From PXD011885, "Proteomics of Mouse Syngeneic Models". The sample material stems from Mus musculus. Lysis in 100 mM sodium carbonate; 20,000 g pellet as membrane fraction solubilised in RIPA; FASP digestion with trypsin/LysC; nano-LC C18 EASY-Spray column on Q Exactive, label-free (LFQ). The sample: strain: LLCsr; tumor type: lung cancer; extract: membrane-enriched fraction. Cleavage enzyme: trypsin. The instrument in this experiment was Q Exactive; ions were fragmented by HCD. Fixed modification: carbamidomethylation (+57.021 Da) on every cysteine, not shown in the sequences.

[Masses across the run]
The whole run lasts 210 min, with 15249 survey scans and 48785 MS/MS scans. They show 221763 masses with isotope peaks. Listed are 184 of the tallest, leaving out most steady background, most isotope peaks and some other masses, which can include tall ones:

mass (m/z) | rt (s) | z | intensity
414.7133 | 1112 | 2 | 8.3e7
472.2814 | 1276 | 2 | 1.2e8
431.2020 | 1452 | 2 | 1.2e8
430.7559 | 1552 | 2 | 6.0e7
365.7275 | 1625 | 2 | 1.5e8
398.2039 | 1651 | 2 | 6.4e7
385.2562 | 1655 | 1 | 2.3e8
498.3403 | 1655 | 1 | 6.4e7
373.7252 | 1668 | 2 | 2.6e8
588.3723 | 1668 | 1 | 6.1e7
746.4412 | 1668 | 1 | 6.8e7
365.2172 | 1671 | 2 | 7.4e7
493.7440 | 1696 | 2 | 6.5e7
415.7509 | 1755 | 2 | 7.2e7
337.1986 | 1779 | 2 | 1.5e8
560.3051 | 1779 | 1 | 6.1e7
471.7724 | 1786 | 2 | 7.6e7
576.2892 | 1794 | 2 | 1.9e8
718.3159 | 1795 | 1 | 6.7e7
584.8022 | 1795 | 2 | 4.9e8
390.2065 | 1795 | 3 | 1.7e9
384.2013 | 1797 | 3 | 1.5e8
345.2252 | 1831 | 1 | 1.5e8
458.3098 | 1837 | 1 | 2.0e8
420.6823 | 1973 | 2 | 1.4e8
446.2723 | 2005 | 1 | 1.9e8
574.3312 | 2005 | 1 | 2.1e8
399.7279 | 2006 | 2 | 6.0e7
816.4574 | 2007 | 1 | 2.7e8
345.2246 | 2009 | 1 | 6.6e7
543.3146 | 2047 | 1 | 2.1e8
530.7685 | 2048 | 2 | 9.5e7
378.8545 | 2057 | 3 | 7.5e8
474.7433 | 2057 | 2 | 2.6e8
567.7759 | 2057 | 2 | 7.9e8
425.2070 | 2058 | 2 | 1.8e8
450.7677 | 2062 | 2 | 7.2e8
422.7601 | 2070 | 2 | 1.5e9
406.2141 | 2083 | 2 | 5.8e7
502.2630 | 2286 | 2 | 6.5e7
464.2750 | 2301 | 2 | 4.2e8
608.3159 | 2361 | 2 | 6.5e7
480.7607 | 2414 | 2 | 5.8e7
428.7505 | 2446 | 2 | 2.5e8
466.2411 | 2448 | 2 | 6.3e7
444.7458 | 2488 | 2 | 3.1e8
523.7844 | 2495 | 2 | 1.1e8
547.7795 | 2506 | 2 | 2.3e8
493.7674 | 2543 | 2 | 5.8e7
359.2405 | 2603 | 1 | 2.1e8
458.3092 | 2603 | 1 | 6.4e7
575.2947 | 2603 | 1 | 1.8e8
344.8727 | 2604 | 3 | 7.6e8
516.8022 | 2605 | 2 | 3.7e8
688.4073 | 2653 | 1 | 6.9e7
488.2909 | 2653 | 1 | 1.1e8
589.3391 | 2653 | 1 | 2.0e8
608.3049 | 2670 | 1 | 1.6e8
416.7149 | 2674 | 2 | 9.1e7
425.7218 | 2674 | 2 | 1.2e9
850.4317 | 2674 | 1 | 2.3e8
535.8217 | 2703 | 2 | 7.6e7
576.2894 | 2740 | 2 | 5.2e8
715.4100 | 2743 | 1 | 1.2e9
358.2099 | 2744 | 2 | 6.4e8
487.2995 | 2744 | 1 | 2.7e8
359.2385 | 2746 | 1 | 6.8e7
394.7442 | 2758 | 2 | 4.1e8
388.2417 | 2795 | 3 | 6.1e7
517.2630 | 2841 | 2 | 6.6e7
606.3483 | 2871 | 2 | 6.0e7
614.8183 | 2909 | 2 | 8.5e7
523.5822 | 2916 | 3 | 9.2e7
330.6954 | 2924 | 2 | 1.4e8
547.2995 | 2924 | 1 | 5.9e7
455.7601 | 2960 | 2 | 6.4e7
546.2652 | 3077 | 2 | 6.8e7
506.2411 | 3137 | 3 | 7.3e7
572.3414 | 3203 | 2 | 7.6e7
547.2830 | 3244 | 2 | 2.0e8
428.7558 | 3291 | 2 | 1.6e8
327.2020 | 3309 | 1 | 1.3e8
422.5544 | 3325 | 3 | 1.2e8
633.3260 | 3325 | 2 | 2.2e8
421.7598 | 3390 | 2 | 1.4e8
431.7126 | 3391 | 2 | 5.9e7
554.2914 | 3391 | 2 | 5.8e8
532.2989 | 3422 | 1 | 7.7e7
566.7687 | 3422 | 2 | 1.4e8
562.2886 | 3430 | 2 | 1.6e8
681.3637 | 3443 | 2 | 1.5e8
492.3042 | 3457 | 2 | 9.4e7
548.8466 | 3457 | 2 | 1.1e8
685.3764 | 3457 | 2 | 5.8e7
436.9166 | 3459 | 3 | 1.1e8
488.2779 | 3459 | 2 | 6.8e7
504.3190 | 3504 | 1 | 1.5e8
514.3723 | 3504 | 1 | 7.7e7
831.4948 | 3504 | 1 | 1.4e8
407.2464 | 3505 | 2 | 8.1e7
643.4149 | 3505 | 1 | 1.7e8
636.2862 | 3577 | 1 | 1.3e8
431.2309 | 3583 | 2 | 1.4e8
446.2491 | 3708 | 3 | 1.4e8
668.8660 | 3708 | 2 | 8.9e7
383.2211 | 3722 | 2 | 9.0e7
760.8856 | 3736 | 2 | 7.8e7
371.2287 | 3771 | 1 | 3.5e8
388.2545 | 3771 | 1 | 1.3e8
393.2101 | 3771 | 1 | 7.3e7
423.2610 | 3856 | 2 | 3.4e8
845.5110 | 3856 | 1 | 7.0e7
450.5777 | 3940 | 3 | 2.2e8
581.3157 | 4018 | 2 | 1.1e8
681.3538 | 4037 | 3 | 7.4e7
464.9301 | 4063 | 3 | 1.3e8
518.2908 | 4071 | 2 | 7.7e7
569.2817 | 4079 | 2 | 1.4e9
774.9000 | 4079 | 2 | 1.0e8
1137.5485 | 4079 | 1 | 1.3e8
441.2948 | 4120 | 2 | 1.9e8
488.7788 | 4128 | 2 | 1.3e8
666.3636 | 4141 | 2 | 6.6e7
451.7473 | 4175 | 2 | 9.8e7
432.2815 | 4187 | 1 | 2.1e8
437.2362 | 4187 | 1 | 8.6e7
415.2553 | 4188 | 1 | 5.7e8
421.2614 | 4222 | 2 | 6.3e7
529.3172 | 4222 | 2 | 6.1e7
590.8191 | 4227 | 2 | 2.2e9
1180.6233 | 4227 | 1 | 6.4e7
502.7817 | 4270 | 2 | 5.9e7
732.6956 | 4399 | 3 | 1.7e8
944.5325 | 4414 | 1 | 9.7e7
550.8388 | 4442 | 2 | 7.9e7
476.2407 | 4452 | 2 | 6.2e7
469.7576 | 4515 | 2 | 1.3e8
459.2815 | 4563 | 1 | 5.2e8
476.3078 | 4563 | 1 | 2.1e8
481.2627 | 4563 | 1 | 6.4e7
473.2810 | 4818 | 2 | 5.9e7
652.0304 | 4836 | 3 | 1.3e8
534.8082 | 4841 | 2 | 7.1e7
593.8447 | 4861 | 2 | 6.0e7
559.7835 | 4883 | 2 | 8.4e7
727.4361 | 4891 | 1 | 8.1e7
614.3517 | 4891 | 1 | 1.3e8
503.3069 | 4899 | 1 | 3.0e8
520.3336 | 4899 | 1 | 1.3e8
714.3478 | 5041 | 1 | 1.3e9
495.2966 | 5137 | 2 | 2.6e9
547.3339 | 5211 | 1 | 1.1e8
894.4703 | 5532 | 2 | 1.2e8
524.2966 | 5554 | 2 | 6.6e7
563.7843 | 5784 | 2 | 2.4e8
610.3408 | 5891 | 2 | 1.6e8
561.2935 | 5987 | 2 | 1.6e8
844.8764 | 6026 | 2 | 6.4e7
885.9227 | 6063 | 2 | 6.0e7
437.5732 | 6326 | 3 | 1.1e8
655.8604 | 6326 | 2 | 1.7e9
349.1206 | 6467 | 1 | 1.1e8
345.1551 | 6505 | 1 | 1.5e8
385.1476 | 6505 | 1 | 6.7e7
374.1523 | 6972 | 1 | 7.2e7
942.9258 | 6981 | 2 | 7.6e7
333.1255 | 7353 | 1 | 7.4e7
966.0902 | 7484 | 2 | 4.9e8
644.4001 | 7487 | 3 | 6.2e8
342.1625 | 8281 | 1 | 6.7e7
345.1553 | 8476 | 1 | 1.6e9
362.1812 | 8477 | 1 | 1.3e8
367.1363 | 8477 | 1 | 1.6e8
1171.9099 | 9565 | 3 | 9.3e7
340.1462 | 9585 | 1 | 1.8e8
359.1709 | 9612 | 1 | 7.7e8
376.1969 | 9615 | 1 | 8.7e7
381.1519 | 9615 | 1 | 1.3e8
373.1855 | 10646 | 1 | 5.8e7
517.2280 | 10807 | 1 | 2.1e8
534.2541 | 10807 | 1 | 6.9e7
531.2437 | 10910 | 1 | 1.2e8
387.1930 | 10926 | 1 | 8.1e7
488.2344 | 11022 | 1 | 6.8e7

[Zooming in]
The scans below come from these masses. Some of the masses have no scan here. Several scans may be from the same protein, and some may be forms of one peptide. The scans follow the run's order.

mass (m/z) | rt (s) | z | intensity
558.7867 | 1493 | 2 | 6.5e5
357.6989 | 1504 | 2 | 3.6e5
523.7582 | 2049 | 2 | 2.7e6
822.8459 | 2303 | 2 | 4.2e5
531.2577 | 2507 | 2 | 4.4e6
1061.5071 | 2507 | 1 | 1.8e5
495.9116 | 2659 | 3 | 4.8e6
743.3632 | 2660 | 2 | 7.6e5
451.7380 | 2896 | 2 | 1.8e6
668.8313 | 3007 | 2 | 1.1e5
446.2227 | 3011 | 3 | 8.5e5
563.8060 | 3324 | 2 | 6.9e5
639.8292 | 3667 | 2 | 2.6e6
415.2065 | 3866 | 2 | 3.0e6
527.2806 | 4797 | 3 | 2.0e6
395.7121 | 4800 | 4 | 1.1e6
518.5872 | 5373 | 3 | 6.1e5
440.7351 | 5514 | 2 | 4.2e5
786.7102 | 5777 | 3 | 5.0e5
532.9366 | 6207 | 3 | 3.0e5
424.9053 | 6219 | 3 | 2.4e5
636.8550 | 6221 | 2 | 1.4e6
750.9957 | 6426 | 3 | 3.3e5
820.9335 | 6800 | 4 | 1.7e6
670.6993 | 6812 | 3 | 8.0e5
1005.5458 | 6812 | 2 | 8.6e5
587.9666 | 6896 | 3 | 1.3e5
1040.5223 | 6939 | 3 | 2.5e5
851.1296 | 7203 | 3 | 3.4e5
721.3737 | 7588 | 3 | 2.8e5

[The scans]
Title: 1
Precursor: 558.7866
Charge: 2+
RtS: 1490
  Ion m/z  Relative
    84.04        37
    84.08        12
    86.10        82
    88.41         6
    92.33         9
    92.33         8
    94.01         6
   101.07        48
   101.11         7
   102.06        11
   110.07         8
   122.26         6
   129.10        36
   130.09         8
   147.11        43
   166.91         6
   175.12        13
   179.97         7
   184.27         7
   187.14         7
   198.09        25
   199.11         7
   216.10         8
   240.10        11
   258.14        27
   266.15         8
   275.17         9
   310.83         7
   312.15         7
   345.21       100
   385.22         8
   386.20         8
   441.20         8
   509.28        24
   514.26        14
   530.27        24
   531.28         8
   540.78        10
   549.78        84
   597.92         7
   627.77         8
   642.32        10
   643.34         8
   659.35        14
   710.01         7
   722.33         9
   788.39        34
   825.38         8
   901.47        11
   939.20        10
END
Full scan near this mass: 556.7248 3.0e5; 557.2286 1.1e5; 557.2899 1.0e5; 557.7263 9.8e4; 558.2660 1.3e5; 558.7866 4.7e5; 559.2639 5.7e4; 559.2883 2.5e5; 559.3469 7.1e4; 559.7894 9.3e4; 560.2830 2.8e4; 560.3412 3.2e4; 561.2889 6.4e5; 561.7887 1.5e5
Hits: {"QSLEQQQQK": "firm"}
From: WD repeat-containing protein 46 (Wdr46, Q9Z0H1)
Peaks accounted for: y1+ at 147.11, y2+ at 275.17, y4+ at 531.28, y5+ at 659.35, y6+ at 788.39, y7+ at 901.47, b2+ at 216.10, y1-H2O+ at 129.10, y1-NH3+ at 130.09, y2-NH3+ at 258.14, y3-H2O+ at 385.22, y3-NH3+ at 386.20, y4-NH3+ at 514.26, y5-NH3+ at 642.32, b2-H2O+ at 198.09, b3-NH3+ at 312.15, b7-NH3+ at 825.38, a1+ at 101.07, precursor-H2O++ at 549.78, E-H2O immonium at 84.04, K-NH3 immonium at 84.08, L/I immonium at 86.10, K immonium at 101.11, E immonium at 102.06

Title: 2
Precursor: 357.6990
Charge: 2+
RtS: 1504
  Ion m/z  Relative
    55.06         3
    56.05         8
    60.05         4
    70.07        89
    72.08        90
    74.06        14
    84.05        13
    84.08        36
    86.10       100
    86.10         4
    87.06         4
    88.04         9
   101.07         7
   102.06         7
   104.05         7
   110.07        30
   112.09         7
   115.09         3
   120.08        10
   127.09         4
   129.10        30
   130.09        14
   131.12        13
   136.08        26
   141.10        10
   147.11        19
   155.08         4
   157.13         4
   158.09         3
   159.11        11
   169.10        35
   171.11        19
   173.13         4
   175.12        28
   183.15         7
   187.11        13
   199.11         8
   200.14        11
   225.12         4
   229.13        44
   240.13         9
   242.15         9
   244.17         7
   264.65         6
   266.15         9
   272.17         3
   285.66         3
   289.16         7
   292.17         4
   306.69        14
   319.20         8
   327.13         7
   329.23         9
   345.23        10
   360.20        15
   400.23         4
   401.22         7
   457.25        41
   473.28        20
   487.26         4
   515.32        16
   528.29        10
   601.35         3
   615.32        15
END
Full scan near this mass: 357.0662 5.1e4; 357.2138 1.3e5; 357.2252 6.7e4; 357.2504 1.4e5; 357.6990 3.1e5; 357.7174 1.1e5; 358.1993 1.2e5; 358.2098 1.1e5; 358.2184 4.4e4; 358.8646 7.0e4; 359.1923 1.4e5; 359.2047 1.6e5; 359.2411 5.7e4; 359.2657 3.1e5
Hits: {"VSAPAGGR": "firm"}
From: Semaphorin-4B (Sema4b, Q62179)
Peaks accounted for: y1+ at 175.12, y3+ at 289.16, y4+ at 360.20, y5+ at 457.25, y5++ at 229.13, y6+ at 528.29, y6++ at 264.65, y7+ at 615.32, b2+ at 187.11, y1-NH3+ at 158.09, b2-H2O+ at 169.10, b3-H2O+ at 240.13, a2+ at 159.11, S immonium at 60.05, P immonium at 70.07, V immonium at 72.08, R-NH3 immonium at 112.09

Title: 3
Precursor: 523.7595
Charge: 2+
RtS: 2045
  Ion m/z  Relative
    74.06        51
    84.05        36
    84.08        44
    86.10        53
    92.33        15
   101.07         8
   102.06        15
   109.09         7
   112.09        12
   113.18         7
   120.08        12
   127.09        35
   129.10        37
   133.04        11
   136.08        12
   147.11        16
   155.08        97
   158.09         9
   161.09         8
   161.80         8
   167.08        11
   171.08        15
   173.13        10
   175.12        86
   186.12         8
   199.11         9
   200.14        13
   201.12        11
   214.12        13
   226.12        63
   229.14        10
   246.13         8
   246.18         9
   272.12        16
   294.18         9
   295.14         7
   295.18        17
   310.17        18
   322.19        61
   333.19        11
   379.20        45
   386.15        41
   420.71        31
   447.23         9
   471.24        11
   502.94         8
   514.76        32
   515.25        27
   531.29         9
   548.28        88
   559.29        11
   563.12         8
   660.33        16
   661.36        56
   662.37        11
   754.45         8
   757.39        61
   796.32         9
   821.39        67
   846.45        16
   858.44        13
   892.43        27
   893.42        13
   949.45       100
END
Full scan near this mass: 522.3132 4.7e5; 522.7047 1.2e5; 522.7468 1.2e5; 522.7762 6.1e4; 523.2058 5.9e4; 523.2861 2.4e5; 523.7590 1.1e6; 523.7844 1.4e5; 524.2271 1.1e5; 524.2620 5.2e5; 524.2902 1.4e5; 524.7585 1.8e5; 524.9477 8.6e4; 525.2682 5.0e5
Hits: {"PGACITNSAR": "firm"}
From: Semaphorin-4B (Sema4b, Q62179)
Peaks accounted for: y1+ at 175.12, y3+ at 333.19, y4+ at 447.23, y5+ at 548.28, y6+ at 661.36, y7+ at 821.39, y8+ at 892.43, y9+ at 949.45, b2+ at 155.08, b3+ at 226.12, b4+ at 386.15, y1-NH3+ at 158.09, a2+ at 127.09, precursor-H2O++ at 514.76, T immonium at 74.06, L/I immonium at 86.10, R-NH3 immonium at 112.09, C(cam) immonium at 133.04

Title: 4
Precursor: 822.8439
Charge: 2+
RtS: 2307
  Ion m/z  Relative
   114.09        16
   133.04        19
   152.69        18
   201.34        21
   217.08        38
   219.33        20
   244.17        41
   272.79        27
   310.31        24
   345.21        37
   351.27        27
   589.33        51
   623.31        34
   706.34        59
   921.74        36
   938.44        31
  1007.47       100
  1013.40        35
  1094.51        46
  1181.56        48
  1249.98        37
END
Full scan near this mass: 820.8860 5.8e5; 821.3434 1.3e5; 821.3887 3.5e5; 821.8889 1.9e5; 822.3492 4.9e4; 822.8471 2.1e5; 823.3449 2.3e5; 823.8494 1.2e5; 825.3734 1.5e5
Hits: {"TDSCSSGQAQYDTPK": "firm"}
From: Discoidin, CUB and LCCL domain-containing protein 2 (Dcbld2, Q91ZV3)
Peaks accounted for: y2+ at 244.17, y3+ at 345.21, y5+ at 623.31, y9+ at 1007.47, y10+ at 1094.51, y11+ at 1181.56, b2+ at 217.08, C(cam) immonium at 133.04

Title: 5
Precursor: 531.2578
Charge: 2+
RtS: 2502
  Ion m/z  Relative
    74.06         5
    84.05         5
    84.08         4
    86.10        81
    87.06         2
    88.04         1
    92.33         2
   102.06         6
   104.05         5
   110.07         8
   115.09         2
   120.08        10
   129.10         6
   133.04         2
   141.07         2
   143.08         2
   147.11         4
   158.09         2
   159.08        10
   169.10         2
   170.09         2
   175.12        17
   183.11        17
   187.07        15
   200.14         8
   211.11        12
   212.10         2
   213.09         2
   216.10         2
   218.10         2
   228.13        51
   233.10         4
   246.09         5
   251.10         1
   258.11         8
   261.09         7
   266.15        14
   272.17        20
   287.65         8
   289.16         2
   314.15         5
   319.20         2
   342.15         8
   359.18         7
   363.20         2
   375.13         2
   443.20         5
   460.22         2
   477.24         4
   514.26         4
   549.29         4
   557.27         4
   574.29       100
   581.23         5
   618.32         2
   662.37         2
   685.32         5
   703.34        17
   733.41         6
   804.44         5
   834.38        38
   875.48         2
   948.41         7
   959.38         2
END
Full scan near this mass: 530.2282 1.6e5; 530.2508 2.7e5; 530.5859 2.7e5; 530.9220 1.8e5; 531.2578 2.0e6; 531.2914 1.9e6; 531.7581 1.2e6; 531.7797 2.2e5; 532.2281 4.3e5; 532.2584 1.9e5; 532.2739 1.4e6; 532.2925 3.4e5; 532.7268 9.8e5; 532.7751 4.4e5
Hits: {"LNMEPNSTR": "firm"}
From: Cd155 (Pvr, Q91WP1)
Peaks accounted for: y1+ at 175.12, y3+ at 363.20, y4+ at 477.24, y5+ at 574.29, y5++ at 287.65, y6+ at 703.34, y7+ at 834.38, y8+ at 948.41, b2+ at 228.13, b3+ at 359.18, y1-NH3+ at 158.09, y5-NH3+ at 557.27, y6-H2O+ at 685.32, b2-NH3+ at 211.11, b3-NH3+ at 342.15, a2+ at 200.14, internal PN at 212.10, internal NM-CO at 218.10, internal ME-CO at 233.10, internal NM at 246.09, internal ME at 261.09, internal NME at 375.13, T immonium at 74.06, E-H2O immonium at 84.05, L/I immonium at 86.10, N immonium at 87.06, E immonium at 102.06, M immonium at 104.05

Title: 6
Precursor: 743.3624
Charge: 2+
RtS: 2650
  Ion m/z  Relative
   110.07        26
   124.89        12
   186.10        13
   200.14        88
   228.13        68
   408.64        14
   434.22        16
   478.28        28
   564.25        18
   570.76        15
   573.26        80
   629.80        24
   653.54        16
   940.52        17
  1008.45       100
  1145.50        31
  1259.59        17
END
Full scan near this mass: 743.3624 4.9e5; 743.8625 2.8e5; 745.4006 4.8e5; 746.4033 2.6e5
Hits: {"NIIHGSDSVESAEK": "good"}
From: Nucleoside diphosphate kinase B (Nme2, Q01768)
Peaks accounted for: y4+ at 434.22, y10+ at 1008.45, y11+ at 1145.50, y11++ at 573.26, y12++ at 629.80, b2+ at 228.13, b4+ at 478.28, y11-H2O++ at 564.25, a2+ at 200.14, H immonium at 110.07

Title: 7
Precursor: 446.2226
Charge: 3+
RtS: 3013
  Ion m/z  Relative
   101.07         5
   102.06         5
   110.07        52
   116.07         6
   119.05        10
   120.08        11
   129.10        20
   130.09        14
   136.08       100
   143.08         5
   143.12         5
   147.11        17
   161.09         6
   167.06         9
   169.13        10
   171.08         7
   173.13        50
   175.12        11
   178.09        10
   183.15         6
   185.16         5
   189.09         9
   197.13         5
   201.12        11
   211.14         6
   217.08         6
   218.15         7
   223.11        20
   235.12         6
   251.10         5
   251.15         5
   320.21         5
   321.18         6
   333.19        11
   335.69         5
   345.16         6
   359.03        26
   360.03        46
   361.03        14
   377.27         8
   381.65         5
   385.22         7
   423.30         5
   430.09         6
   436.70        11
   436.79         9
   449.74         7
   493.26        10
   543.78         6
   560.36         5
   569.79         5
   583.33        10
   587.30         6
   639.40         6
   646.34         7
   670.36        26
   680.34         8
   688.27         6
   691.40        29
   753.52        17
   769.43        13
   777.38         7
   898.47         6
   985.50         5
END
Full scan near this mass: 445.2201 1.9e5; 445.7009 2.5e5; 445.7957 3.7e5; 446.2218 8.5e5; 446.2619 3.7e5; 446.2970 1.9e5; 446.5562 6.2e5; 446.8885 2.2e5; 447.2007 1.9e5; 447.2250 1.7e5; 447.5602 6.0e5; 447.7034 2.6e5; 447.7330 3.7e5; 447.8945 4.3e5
Hits: {"YSTSEVSHLSAR": "firm"}
From: Discoidin, CUB and LCCL domain-containing protein 2 (Dcbld2, Q91ZV3)
Peaks accounted for: y1+ at 175.12, y3+ at 333.19, y5+ at 583.33, y6+ at 670.36, y6++ at 335.69, y7+ at 769.43, y7++ at 385.22, y8+ at 898.47, y8++ at 449.74, y9+ at 985.50, y9++ at 493.26, y10++ at 543.78, y11++ at 587.30, b2+ at 251.10, a2+ at 223.11, E immonium at 102.06, H immonium at 110.07, Y immonium at 136.08

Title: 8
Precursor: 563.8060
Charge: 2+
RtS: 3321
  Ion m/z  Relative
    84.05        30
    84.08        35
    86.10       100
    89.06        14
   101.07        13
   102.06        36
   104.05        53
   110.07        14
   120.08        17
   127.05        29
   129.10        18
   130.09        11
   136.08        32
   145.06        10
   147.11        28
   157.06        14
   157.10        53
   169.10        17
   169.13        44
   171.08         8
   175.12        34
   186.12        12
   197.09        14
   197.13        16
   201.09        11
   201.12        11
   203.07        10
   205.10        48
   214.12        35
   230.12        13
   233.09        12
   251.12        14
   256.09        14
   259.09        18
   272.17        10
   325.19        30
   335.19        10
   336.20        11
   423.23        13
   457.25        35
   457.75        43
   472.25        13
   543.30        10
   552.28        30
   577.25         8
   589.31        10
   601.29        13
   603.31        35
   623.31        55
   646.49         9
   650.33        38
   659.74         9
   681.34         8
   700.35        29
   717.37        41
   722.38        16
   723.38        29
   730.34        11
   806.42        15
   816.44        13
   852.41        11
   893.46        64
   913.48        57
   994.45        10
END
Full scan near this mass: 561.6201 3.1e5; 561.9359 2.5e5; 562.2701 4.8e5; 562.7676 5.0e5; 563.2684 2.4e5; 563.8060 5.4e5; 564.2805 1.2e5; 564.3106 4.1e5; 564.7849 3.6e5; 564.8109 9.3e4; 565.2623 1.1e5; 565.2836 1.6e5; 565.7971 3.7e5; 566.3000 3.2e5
Hits: {"VNPVQWQQK": "firm"}
From: Discoidin, CUB and LCCL domain-containing protein 2 (Dcbld2, Q91ZV3)
Peaks accounted for: y1+ at 147.11, y4+ at 589.31, y5+ at 717.37, y6+ at 816.44, y7+ at 913.48, y7++ at 457.25, b2+ at 214.12, y1-H2O+ at 129.10, y1-NH3+ at 130.09, y5-NH3+ at 700.35, b2-NH3+ at 197.09, a2+ at 186.12, Q-NH3 immonium at 84.05, K-NH3 immonium at 84.08, Q immonium at 101.07

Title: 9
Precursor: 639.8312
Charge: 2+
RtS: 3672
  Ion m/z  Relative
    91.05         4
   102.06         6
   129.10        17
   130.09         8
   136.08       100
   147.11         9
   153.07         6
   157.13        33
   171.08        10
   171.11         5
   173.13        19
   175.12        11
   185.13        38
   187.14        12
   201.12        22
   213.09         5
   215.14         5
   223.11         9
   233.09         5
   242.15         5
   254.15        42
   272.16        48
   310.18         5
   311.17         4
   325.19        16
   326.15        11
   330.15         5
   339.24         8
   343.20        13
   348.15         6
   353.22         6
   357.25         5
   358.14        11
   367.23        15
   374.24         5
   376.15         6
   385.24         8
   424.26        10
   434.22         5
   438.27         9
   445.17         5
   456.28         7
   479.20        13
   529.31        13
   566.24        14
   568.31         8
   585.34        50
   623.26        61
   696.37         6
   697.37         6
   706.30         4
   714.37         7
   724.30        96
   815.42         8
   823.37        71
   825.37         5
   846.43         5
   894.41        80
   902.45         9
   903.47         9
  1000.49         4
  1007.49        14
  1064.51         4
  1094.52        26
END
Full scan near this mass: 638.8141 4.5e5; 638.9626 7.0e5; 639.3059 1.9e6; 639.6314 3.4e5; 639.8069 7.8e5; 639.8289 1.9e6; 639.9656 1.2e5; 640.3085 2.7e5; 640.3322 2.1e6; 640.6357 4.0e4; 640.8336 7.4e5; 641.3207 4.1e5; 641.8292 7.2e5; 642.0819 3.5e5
Hits: {"ALSIAVTGSGSCR": "firm"}
From: Dystroglycan 1 (Dag1, Q62165)
Peaks accounted for: y1+ at 175.12, y4+ at 479.20, y5+ at 566.24, y6+ at 623.26, y7+ at 724.30, y8+ at 823.37, y9+ at 894.41, y10+ at 1007.49, y11+ at 1094.52, b2+ at 185.13, b3+ at 272.16, b4+ at 385.24, b5+ at 456.28, y7-H2O+ at 706.30, b3-H2O+ at 254.15, b4-H2O+ at 367.23, b5-H2O+ at 438.27, a2+ at 157.13, a4+ at 357.25, internal AV at 171.11, internal LS-CO at 173.13, internal LS at 201.12

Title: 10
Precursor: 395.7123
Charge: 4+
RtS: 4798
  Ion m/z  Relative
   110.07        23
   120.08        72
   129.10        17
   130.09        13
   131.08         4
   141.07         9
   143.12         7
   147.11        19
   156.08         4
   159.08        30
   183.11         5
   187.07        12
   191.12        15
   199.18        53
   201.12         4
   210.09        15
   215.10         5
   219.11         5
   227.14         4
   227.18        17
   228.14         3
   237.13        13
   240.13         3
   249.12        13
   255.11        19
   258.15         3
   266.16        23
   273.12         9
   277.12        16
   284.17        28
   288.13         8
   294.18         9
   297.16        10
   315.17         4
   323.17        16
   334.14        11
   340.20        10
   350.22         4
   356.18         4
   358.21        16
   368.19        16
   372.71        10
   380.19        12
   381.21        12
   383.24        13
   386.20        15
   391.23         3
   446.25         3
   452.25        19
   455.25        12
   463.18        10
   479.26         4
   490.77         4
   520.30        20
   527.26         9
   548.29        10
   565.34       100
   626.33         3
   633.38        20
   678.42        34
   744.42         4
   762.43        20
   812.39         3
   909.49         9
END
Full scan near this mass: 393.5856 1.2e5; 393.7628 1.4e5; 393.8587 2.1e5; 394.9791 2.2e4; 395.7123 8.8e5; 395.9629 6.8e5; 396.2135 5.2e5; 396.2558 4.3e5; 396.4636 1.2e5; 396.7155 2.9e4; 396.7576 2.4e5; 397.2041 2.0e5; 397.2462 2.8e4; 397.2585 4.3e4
Hits: {"GGLSAVDAFEIHVHK": "firm"}
From: Dystroglycan 1 (Dag1, Q62165)
Peaks accounted for: y1+ at 147.11, y2+ at 284.17, y3+ at 383.24, y4+ at 520.30, y5+ at 633.38, y6+ at 762.43, y7+ at 909.49, y7++ at 455.25, y8++ at 490.77, y9++ at 548.29, b3+ at 228.14, b4+ at 315.17, b5+ at 386.20, y1-H2O+ at 129.10, y1-NH3+ at 130.09, y2-H2O+ at 266.16, y6-H2O+ at 744.42, y6-H2O++ at 372.71, y7-H2O++ at 446.25, b4-H2O+ at 297.16, b5-H2O+ at 368.19, a5+ at 358.21, internal GLS-H2O at 240.13, internal GLS at 258.15, internal DAF at 334.14, internal IHV at 350.22, internal EIH at 380.19, internal DAFE at 463.18, internal EIHV at 479.26, internal FEIH at 527.26, H immonium at 110.07, F immonium at 120.08

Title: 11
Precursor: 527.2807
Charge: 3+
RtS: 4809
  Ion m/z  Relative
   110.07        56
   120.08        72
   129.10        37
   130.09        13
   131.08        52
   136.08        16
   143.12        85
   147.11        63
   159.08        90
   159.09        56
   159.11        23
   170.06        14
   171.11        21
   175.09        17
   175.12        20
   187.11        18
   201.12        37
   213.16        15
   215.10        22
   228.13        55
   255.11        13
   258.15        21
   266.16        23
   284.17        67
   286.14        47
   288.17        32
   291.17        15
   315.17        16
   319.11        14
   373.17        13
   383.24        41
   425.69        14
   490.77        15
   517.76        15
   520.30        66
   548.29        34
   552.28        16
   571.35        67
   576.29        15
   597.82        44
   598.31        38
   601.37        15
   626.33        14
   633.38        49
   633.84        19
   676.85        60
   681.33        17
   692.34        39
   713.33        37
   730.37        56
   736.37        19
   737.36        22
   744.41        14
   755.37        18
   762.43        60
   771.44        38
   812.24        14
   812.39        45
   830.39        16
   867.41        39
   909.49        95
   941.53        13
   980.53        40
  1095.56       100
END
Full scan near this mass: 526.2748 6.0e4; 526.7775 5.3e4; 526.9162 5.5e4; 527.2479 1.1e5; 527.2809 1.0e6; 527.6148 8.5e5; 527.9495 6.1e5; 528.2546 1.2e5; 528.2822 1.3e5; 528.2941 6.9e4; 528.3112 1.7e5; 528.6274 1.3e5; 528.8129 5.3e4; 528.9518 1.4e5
The same neutral mass as scan 10, in a different charge state and at about the same time. Recurring here: scan 10's y2+, y3+, y4+, y5+, y6+, y7+, y8++ and y9++.
Hits: {"GGLSAVDAFEIHVHK": "firm"}
From: Dystroglycan 1 (Dag1, Q62165)
Peaks accounted for: y1+ at 147.11, y2+ at 284.17, y3+ at 383.24, y4+ at 520.30, y5+ at 633.38, y6+ at 762.43, y7+ at 909.49, y8+ at 980.53, y8++ at 490.77, y9+ at 1095.56, y9++ at 548.29, y10++ at 597.82, y12++ at 676.85, b3+ at 228.13, b4+ at 315.17, y1-H2O+ at 129.10, y1-NH3+ at 130.09, y2-H2O+ at 266.16, y6-H2O+ at 744.41, internal SA-CO at 131.08, internal GL-CO at 143.12, internal SA at 159.08, internal GL at 171.11, internal VD-CO at 187.11, internal LS at 201.12, internal VD at 215.10, internal GLS at 258.15, internal AVD at 286.14, internal SAVD at 373.17, H immonium at 110.07, F immonium at 120.08

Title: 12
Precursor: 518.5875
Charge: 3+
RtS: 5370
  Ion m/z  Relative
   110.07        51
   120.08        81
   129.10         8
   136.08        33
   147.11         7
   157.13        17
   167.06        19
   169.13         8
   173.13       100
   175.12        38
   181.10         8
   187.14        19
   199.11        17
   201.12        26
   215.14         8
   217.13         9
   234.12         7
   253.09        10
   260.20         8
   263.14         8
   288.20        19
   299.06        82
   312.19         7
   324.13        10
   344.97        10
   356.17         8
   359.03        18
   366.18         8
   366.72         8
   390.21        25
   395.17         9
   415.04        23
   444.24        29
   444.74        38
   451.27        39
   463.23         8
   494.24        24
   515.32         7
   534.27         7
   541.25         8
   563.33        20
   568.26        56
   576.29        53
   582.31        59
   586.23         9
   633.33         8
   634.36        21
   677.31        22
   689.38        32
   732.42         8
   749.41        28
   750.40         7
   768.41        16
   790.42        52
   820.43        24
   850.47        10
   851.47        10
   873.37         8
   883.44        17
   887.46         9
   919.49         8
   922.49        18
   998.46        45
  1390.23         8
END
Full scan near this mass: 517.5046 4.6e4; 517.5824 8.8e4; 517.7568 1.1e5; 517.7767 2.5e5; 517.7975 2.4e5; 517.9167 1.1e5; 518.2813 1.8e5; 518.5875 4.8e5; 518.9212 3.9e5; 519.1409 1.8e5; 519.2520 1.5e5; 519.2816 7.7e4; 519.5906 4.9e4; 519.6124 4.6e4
Hits: {"SLFAHDDSVMYLR": "firm"}
From: WD repeat-containing protein 3 (Wdr3, Q8BHB4)
Peaks accounted for: y1+ at 175.12, y2+ at 288.20, y3+ at 451.27, y4+ at 582.31, y6+ at 768.41, y7+ at 883.44, y8+ at 998.46, y9++ at 568.26, y11++ at 677.31, b2+ at 201.12, b8+ at 873.37, y6-H2O+ at 750.40, a2+ at 173.13, internal HD at 253.09, internal AHD at 324.13, internal FAH at 356.17, H immonium at 110.07, F immonium at 120.08, Y immonium at 136.08

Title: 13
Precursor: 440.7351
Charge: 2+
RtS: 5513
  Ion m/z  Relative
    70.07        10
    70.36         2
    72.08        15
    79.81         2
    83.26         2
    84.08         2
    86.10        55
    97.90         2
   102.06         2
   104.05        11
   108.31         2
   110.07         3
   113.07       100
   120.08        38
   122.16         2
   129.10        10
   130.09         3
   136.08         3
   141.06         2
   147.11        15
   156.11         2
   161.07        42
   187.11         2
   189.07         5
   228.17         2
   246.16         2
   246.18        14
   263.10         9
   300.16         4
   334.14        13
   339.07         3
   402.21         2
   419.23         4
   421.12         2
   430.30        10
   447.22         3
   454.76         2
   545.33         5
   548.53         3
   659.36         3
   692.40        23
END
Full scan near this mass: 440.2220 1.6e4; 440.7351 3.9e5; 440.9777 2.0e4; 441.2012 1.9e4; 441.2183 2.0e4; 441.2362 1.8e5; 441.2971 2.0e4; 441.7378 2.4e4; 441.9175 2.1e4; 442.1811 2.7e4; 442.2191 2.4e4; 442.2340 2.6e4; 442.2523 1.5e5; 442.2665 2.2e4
Hits: {"GMFDALVK": "firm"}
From: Solute carrier family 25 member 32 (Slc25a32, Q8BMG8)
Peaks accounted for: y1+ at 147.11, y2+ at 246.18, y4+ at 430.30, y5+ at 545.33, y6+ at 692.40, b2+ at 189.07, y1-H2O+ at 129.10, y1-NH3+ at 130.09, a2+ at 161.07, internal FD at 263.10, internal DAL at 300.16, internal FDA at 334.14, internal FDAL at 447.22, V immonium at 72.08, K-NH3 immonium at 84.08, L/I immonium at 86.10, M immonium at 104.05, F immonium at 120.08

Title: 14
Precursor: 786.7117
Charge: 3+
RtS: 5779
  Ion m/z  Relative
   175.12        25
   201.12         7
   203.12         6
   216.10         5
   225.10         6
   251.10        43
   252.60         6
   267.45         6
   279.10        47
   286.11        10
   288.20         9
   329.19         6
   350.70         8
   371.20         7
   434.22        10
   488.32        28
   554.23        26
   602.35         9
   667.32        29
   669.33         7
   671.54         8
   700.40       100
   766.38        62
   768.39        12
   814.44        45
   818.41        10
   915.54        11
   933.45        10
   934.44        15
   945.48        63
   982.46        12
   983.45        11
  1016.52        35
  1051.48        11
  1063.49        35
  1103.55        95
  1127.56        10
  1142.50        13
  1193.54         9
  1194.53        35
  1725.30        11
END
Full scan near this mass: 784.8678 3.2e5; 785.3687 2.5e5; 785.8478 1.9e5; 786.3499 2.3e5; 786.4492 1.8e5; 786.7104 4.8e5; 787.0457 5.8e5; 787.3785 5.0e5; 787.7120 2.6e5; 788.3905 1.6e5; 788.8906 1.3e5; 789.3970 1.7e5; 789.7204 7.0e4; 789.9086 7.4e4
Hits: {"SHSNQLVTDCISAMNPDTVLR": "firm"}
From: 3'(2'),5'-bisphosphate nucleotidase 1 (Bpnt1, Q9Z0S1)
Peaks accounted for: y1+ at 175.12, y2+ at 288.20, y4+ at 488.32, y6+ at 700.40, y6++ at 350.70, y7+ at 814.44, y8+ at 945.48, y9+ at 1016.52, y10+ at 1103.55, b2+ at 225.10, b5+ at 554.23, b6+ at 667.32, b7+ at 766.38, b8++ at 434.22, b9+ at 982.46, b10+ at 1142.50, internal VT at 201.12

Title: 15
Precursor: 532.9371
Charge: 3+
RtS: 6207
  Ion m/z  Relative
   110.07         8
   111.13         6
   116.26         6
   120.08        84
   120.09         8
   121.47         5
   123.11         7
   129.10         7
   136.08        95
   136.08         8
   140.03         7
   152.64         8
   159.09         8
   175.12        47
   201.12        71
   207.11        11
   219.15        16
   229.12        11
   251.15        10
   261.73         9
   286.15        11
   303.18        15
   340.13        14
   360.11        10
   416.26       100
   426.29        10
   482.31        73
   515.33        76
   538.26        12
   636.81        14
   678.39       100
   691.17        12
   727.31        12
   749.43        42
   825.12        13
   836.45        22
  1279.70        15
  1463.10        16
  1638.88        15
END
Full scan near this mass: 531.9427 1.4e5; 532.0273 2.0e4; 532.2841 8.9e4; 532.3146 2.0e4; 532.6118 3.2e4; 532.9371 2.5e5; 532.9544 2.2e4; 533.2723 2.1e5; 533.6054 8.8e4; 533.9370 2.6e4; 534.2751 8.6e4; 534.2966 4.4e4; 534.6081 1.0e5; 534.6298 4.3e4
Hits: {"FVDDEELAYVIQR": "firm"}
From: Ubiquinone biosynthesis protein COQ4 homolog, mitochondrial (Coq4, Q8BGB8)
Peaks accounted for: y1+ at 175.12, y2+ at 303.18, y3+ at 416.26, y4+ at 515.33, y5+ at 678.39, y6+ at 749.43, y2-NH3+ at 286.15, a2+ at 219.15, internal DDE at 360.11, F immonium at 120.08, Y immonium at 136.08

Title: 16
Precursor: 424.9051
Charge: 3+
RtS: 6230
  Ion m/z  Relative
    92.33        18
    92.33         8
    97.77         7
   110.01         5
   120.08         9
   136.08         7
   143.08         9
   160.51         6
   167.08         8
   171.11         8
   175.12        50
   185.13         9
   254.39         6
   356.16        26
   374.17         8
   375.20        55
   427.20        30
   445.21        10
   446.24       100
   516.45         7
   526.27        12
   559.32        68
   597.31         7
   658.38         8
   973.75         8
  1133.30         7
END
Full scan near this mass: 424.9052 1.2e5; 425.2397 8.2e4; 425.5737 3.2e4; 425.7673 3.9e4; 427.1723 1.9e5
Hits: {"EMLAVAVLAAER": "firm"}
From: Golgi-resident adenosine 3',5'-bisphosphate 3'-phosphatase (Bpnt2, Q80V26)
Peaks accounted for: y1+ at 175.12, y3+ at 375.20, y4+ at 446.24, y5+ at 559.32, y6+ at 658.38, b3+ at 374.17, b4+ at 445.21, b3-H2O+ at 356.16, b4-H2O+ at 427.20, b5-H2O+ at 526.27, b6-H2O+ at 597.31, internal AA at 143.08, internal AV at 171.11, internal LA at 185.13

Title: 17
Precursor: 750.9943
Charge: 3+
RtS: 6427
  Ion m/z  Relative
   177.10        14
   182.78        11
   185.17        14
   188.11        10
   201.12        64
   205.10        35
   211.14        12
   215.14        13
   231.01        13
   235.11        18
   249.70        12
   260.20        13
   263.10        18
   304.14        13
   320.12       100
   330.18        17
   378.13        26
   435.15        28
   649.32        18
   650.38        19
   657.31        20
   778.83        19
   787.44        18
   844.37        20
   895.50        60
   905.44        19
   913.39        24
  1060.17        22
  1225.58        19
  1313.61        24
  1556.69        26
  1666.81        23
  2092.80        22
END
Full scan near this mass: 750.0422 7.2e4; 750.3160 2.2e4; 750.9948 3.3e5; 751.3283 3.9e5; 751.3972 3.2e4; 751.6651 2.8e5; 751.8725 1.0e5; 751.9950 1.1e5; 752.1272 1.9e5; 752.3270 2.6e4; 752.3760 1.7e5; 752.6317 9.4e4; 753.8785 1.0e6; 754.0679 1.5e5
Hits: {"FGDFDIEDSDYCHLNYLK": "good"}
From: Discoidin, CUB and LCCL domain-containing protein 2 (Dcbld2, Q91ZV3)
Peaks accounted for: y2+ at 260.20, y5+ at 650.38, y6+ at 787.44, y9+ at 1225.58, y12+ at 1556.69, y12++ at 778.83, b2+ at 205.10, b3+ at 320.12, a2+ at 177.10, internal DFD at 378.13, internal GDFD at 435.15

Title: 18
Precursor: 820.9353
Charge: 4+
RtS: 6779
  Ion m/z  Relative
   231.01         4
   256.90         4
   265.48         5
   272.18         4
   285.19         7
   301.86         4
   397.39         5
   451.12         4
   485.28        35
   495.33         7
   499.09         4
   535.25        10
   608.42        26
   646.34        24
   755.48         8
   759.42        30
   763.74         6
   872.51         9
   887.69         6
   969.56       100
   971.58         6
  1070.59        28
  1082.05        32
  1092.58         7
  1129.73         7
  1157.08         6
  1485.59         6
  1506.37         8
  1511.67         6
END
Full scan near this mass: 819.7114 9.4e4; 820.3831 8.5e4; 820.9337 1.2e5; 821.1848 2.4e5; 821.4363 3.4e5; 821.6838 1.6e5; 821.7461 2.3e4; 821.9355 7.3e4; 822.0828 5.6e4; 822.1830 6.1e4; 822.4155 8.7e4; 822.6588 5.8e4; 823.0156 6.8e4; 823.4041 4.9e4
Hits: {"KGVPIIFADELDDSKPPPSSSMPLILQEEK": "good"}
From: Dystroglycan 1 (Dag1, Q62165)
Peaks accounted for: y5+ at 646.34, y6+ at 759.42, y7+ at 872.51, y8+ at 969.56, y8++ at 485.28, b3+ at 285.19, b5+ at 495.33, b6+ at 608.42, b7+ at 755.48, b10+ at 1070.59, b21-H2O++ at 1082.05

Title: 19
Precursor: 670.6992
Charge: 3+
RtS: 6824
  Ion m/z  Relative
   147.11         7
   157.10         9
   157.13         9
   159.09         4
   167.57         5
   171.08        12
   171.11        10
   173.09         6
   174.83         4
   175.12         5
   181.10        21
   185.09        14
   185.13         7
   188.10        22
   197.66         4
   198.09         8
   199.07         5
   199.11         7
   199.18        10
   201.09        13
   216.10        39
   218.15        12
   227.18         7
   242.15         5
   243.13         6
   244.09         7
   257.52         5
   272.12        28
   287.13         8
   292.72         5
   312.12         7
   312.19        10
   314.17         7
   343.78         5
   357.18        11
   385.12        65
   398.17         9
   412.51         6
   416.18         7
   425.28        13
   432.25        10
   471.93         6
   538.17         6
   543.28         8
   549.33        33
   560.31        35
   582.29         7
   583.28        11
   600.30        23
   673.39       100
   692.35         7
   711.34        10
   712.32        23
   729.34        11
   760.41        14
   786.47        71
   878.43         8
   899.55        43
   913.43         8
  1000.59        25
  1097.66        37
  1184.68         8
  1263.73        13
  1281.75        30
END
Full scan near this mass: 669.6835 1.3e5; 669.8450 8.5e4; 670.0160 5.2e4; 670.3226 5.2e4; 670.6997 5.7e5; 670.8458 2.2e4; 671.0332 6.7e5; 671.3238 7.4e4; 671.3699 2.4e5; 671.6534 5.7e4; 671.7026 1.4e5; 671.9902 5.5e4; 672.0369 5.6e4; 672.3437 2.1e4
Hits: {"NTAEALEPSPTLILQDVAK": "firm"}
From: Cd155 (Pvr, Q91WP1)
Peaks accounted for: y1+ at 147.11, y2+ at 218.15, y4+ at 432.25, y5+ at 560.31, y6+ at 673.39, y7+ at 786.47, y8+ at 899.55, y9+ at 1000.59, y10+ at 1097.66, y10++ at 549.33, y11+ at 1184.68, y12+ at 1281.75, b2+ at 216.10, b3+ at 287.13, b4+ at 416.18, b6+ at 600.30, b7+ at 729.34, b9+ at 913.43, y5-NH3+ at 543.28, y12-H2O+ at 1263.73, b2-H2O+ at 198.09, b2-NH3+ at 199.07, b4-H2O+ at 398.17, b6-H2O+ at 582.29, b6-NH3+ at 583.28, b7-H2O+ at 711.34, b7-NH3+ at 712.32, a2+ at 188.10, internal PS-CO at 157.10, internal AL-CO at 157.13, internal VA at 171.11, internal TA at 173.09, internal PT-H2O at 181.10, internal PS at 185.09, internal AL at 185.13, internal PT at 199.11, internal LI-CO at 199.18, internal AE at 201.09, internal LI at 227.18, internal LQ at 242.15, internal LE at 243.13, internal QD at 244.09, internal AEA at 272.12, internal PTL at 312.19, internal EAL at 314.17, internal LQD at 357.18, internal PTLI at 425.28

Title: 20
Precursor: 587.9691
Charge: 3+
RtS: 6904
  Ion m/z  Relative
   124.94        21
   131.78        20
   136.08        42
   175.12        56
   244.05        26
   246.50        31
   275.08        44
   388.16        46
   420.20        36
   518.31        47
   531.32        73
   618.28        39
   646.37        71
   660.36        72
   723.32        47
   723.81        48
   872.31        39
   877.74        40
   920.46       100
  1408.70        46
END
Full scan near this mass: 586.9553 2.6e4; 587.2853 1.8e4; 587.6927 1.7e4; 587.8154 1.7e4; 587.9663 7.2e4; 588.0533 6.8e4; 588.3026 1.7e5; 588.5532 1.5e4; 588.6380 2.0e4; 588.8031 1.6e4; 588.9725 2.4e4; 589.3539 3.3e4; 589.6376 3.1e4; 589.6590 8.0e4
Hits: {"NCLIELVNCQMVLR": "good"}
From: Bridge-like lipid transfer protein family member 2 (Bltp2, Q5SYL3)
Peaks accounted for: y1+ at 175.12, y4+ at 518.31, y5+ at 646.37, y7+ at 920.46, b2+ at 275.08, b3+ at 388.16

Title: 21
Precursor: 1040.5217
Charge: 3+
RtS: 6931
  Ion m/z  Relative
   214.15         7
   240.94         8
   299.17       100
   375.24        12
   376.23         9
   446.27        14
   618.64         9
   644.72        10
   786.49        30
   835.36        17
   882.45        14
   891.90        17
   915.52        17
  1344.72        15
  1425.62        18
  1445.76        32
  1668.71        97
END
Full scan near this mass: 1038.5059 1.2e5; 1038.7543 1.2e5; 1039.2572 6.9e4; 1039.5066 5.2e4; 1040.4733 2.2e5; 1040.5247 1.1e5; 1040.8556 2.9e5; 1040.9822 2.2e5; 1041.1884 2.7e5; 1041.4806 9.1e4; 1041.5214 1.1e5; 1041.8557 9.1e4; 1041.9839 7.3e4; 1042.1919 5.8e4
Hits: {"ALGGHMTTLNGEEISYTGSDGIEGGLLASIR": "good"}
From: Golgi-resident adenosine 3',5'-bisphosphate 3'-phosphatase (Bpnt2, Q80V26)
Peaks accounted for: y3+ at 375.24, y4+ at 446.27, y8+ at 786.49, y9+ at 915.52, y14+ at 1344.72, y15+ at 1445.76, b4+ at 299.17, b9+ at 882.45, a3+ at 214.15

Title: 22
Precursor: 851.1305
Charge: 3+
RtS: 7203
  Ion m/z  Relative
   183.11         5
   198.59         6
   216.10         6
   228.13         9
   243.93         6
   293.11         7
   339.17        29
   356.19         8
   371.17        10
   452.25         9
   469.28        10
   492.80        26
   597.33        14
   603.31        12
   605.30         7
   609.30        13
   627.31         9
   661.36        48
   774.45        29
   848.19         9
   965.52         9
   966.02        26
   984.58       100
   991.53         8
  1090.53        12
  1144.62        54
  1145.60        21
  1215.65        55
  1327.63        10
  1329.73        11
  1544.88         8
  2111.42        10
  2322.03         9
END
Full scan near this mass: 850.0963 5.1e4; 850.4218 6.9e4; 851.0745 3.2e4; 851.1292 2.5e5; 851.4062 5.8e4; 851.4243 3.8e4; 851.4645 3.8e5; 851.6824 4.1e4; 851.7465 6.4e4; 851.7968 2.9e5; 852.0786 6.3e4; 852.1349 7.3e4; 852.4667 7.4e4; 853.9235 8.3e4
Hits: {"QVQIQPNTVNTLACPLLSNLATR": "good"}
From: Semaphorin-4B (Sema4b, Q62179)
Peaks accounted for: y6+ at 661.36, y7+ at 774.45, y9+ at 984.58, y9++ at 492.80, y10+ at 1144.62, y11+ at 1215.65, b2+ at 228.13, b3+ at 356.19, b4+ at 469.28, b5+ at 597.33, b3-NH3+ at 339.17, b4-NH3+ at 452.25, b9-NH3+ at 991.53, internal NT at 216.10, internal CPL at 371.17, internal PNTVNT at 627.31

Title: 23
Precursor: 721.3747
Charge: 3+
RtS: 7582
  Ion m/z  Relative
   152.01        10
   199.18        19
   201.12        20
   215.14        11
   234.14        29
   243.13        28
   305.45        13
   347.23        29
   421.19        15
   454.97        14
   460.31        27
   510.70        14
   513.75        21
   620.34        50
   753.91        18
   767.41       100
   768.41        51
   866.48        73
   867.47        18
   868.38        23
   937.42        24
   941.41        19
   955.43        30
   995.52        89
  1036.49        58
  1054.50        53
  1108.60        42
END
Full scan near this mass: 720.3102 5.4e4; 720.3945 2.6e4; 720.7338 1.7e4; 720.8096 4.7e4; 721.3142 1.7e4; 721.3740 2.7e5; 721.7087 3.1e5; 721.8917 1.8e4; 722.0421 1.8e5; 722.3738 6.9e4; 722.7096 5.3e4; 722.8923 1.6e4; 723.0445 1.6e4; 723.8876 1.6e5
Hits: {"ILACHGTDSVLEVFCILSK": "firm"}
From: WD repeat-containing protein 3 (Wdr3, Q8BHB4)
Peaks accounted for: y2+ at 234.14, y3+ at 347.23, y4+ at 460.31, y5+ at 620.34, y6+ at 767.41, y7+ at 866.48, y8+ at 995.52, y9+ at 1108.60, b9+ at 955.43, b10+ at 1054.50, b9-H2O+ at 937.42, b10-H2O+ at 1036.49, a2+ at 199.18, internal LS at 201.12, internal LE-CO at 215.14, internal LE at 243.13, internal FCI at 421.19

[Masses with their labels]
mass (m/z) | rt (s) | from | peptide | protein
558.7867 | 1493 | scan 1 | QSLEQQQQK | Wdr46
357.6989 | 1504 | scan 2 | VSAPAGGR | Sema4b
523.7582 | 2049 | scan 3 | PGACITNSAR | Sema4b
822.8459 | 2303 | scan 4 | TDSCSSGQAQYDTPK | Dcbld2
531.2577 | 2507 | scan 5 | LNMEPNSTR | Pvr
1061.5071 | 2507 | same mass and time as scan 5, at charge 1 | LNMEPNSTR | Pvr
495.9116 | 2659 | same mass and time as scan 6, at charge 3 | NIIHGSDSVESAEK | Nme2
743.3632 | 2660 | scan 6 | NIIHGSDSVESAEK | Nme2
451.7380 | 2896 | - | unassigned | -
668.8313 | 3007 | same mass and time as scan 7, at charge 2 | YSTSEVSHLSAR | Dcbld2
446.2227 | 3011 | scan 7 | YSTSEVSHLSAR | Dcbld2
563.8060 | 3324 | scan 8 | VNPVQWQQK | Dcbld2
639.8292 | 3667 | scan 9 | ALSIAVTGSGSCR | Dag1
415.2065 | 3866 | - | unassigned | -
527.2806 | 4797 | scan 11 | GGLSAVDAFEIHVHK | Dag1
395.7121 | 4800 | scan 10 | GGLSAVDAFEIHVHK | Dag1
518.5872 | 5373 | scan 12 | SLFAHDDSVMYLR | Wdr3
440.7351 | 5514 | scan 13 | GMFDALVK | Slc25a32
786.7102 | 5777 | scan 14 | SHSNQLVTDCISAMNPDTVLR | Bpnt1
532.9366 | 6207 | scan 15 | FVDDEELAYVIQR | Coq4
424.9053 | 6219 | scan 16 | EMLAVAVLAAER | Bpnt2
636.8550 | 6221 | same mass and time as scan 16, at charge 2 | EMLAVAVLAAER | Bpnt2
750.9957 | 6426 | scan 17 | FGDFDIEDSDYCHLNYLK | Dcbld2
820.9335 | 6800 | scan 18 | KGVPIIFADELDDSKPPPSSSMPLILQEEK | Dag1
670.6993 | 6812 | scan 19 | NTAEALEPSPTLILQDVAK | Pvr
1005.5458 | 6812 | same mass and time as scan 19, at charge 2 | NTAEALEPSPTLILQDVAK | Pvr
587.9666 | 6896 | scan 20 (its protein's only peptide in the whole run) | NCLIELVNCQMVLR | Bltp2 (rests on one peptide)
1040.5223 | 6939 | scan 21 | ALGGHMTTLNGEEISYTGSDGIEGGLLASIR | Bpnt2
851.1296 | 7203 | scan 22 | QVQIQPNTVNTLACPLLSNLATR | Sema4b
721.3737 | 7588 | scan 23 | ILACHGTDSVLEVFCILSK | Wdr3

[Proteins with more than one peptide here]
- Scans 2, 3 and 22: 3 peptides of Semaphorin-4B (Sema4b, Q62179). These scans cover residues 383-392, 583-605 and 684-691 of its 823 residues.
- Scans 4, 7, 8 and 17: 4 peptides of Discoidin, CUB and LCCL domain-containing protein 2 (Dcbld2, Q91ZV3). These scans cover residues 112-129, 428-436, 592-603 and 717-731 of its 769 residues.
- Scans 5 and 19: 2 peptides of Cd155 (Pvr, Q91WP1). These scans cover residues 147-165 and 400-408 of its 408 residues.
- Scans 9, 10, 11 and 18: 3 peptides of Dystroglycan 1 (Dag1, Q62165). These scans cover residues 581-595, 700-712 and 792-821 of its 893 residues.
- Scans 12 and 23: 2 peptides of WD repeat-containing protein 3 (Wdr3, Q8BHB4). These scans cover residues 293-311 and 627-639 of its 942 residues.
- Scans 16 and 21: 2 peptides of Golgi-resident adenosine 3',5'-bisphosphate 3'-phosphatase (Bpnt2, Q80V26). These scans cover residues 63-74 and 308-338 of its 356 residues.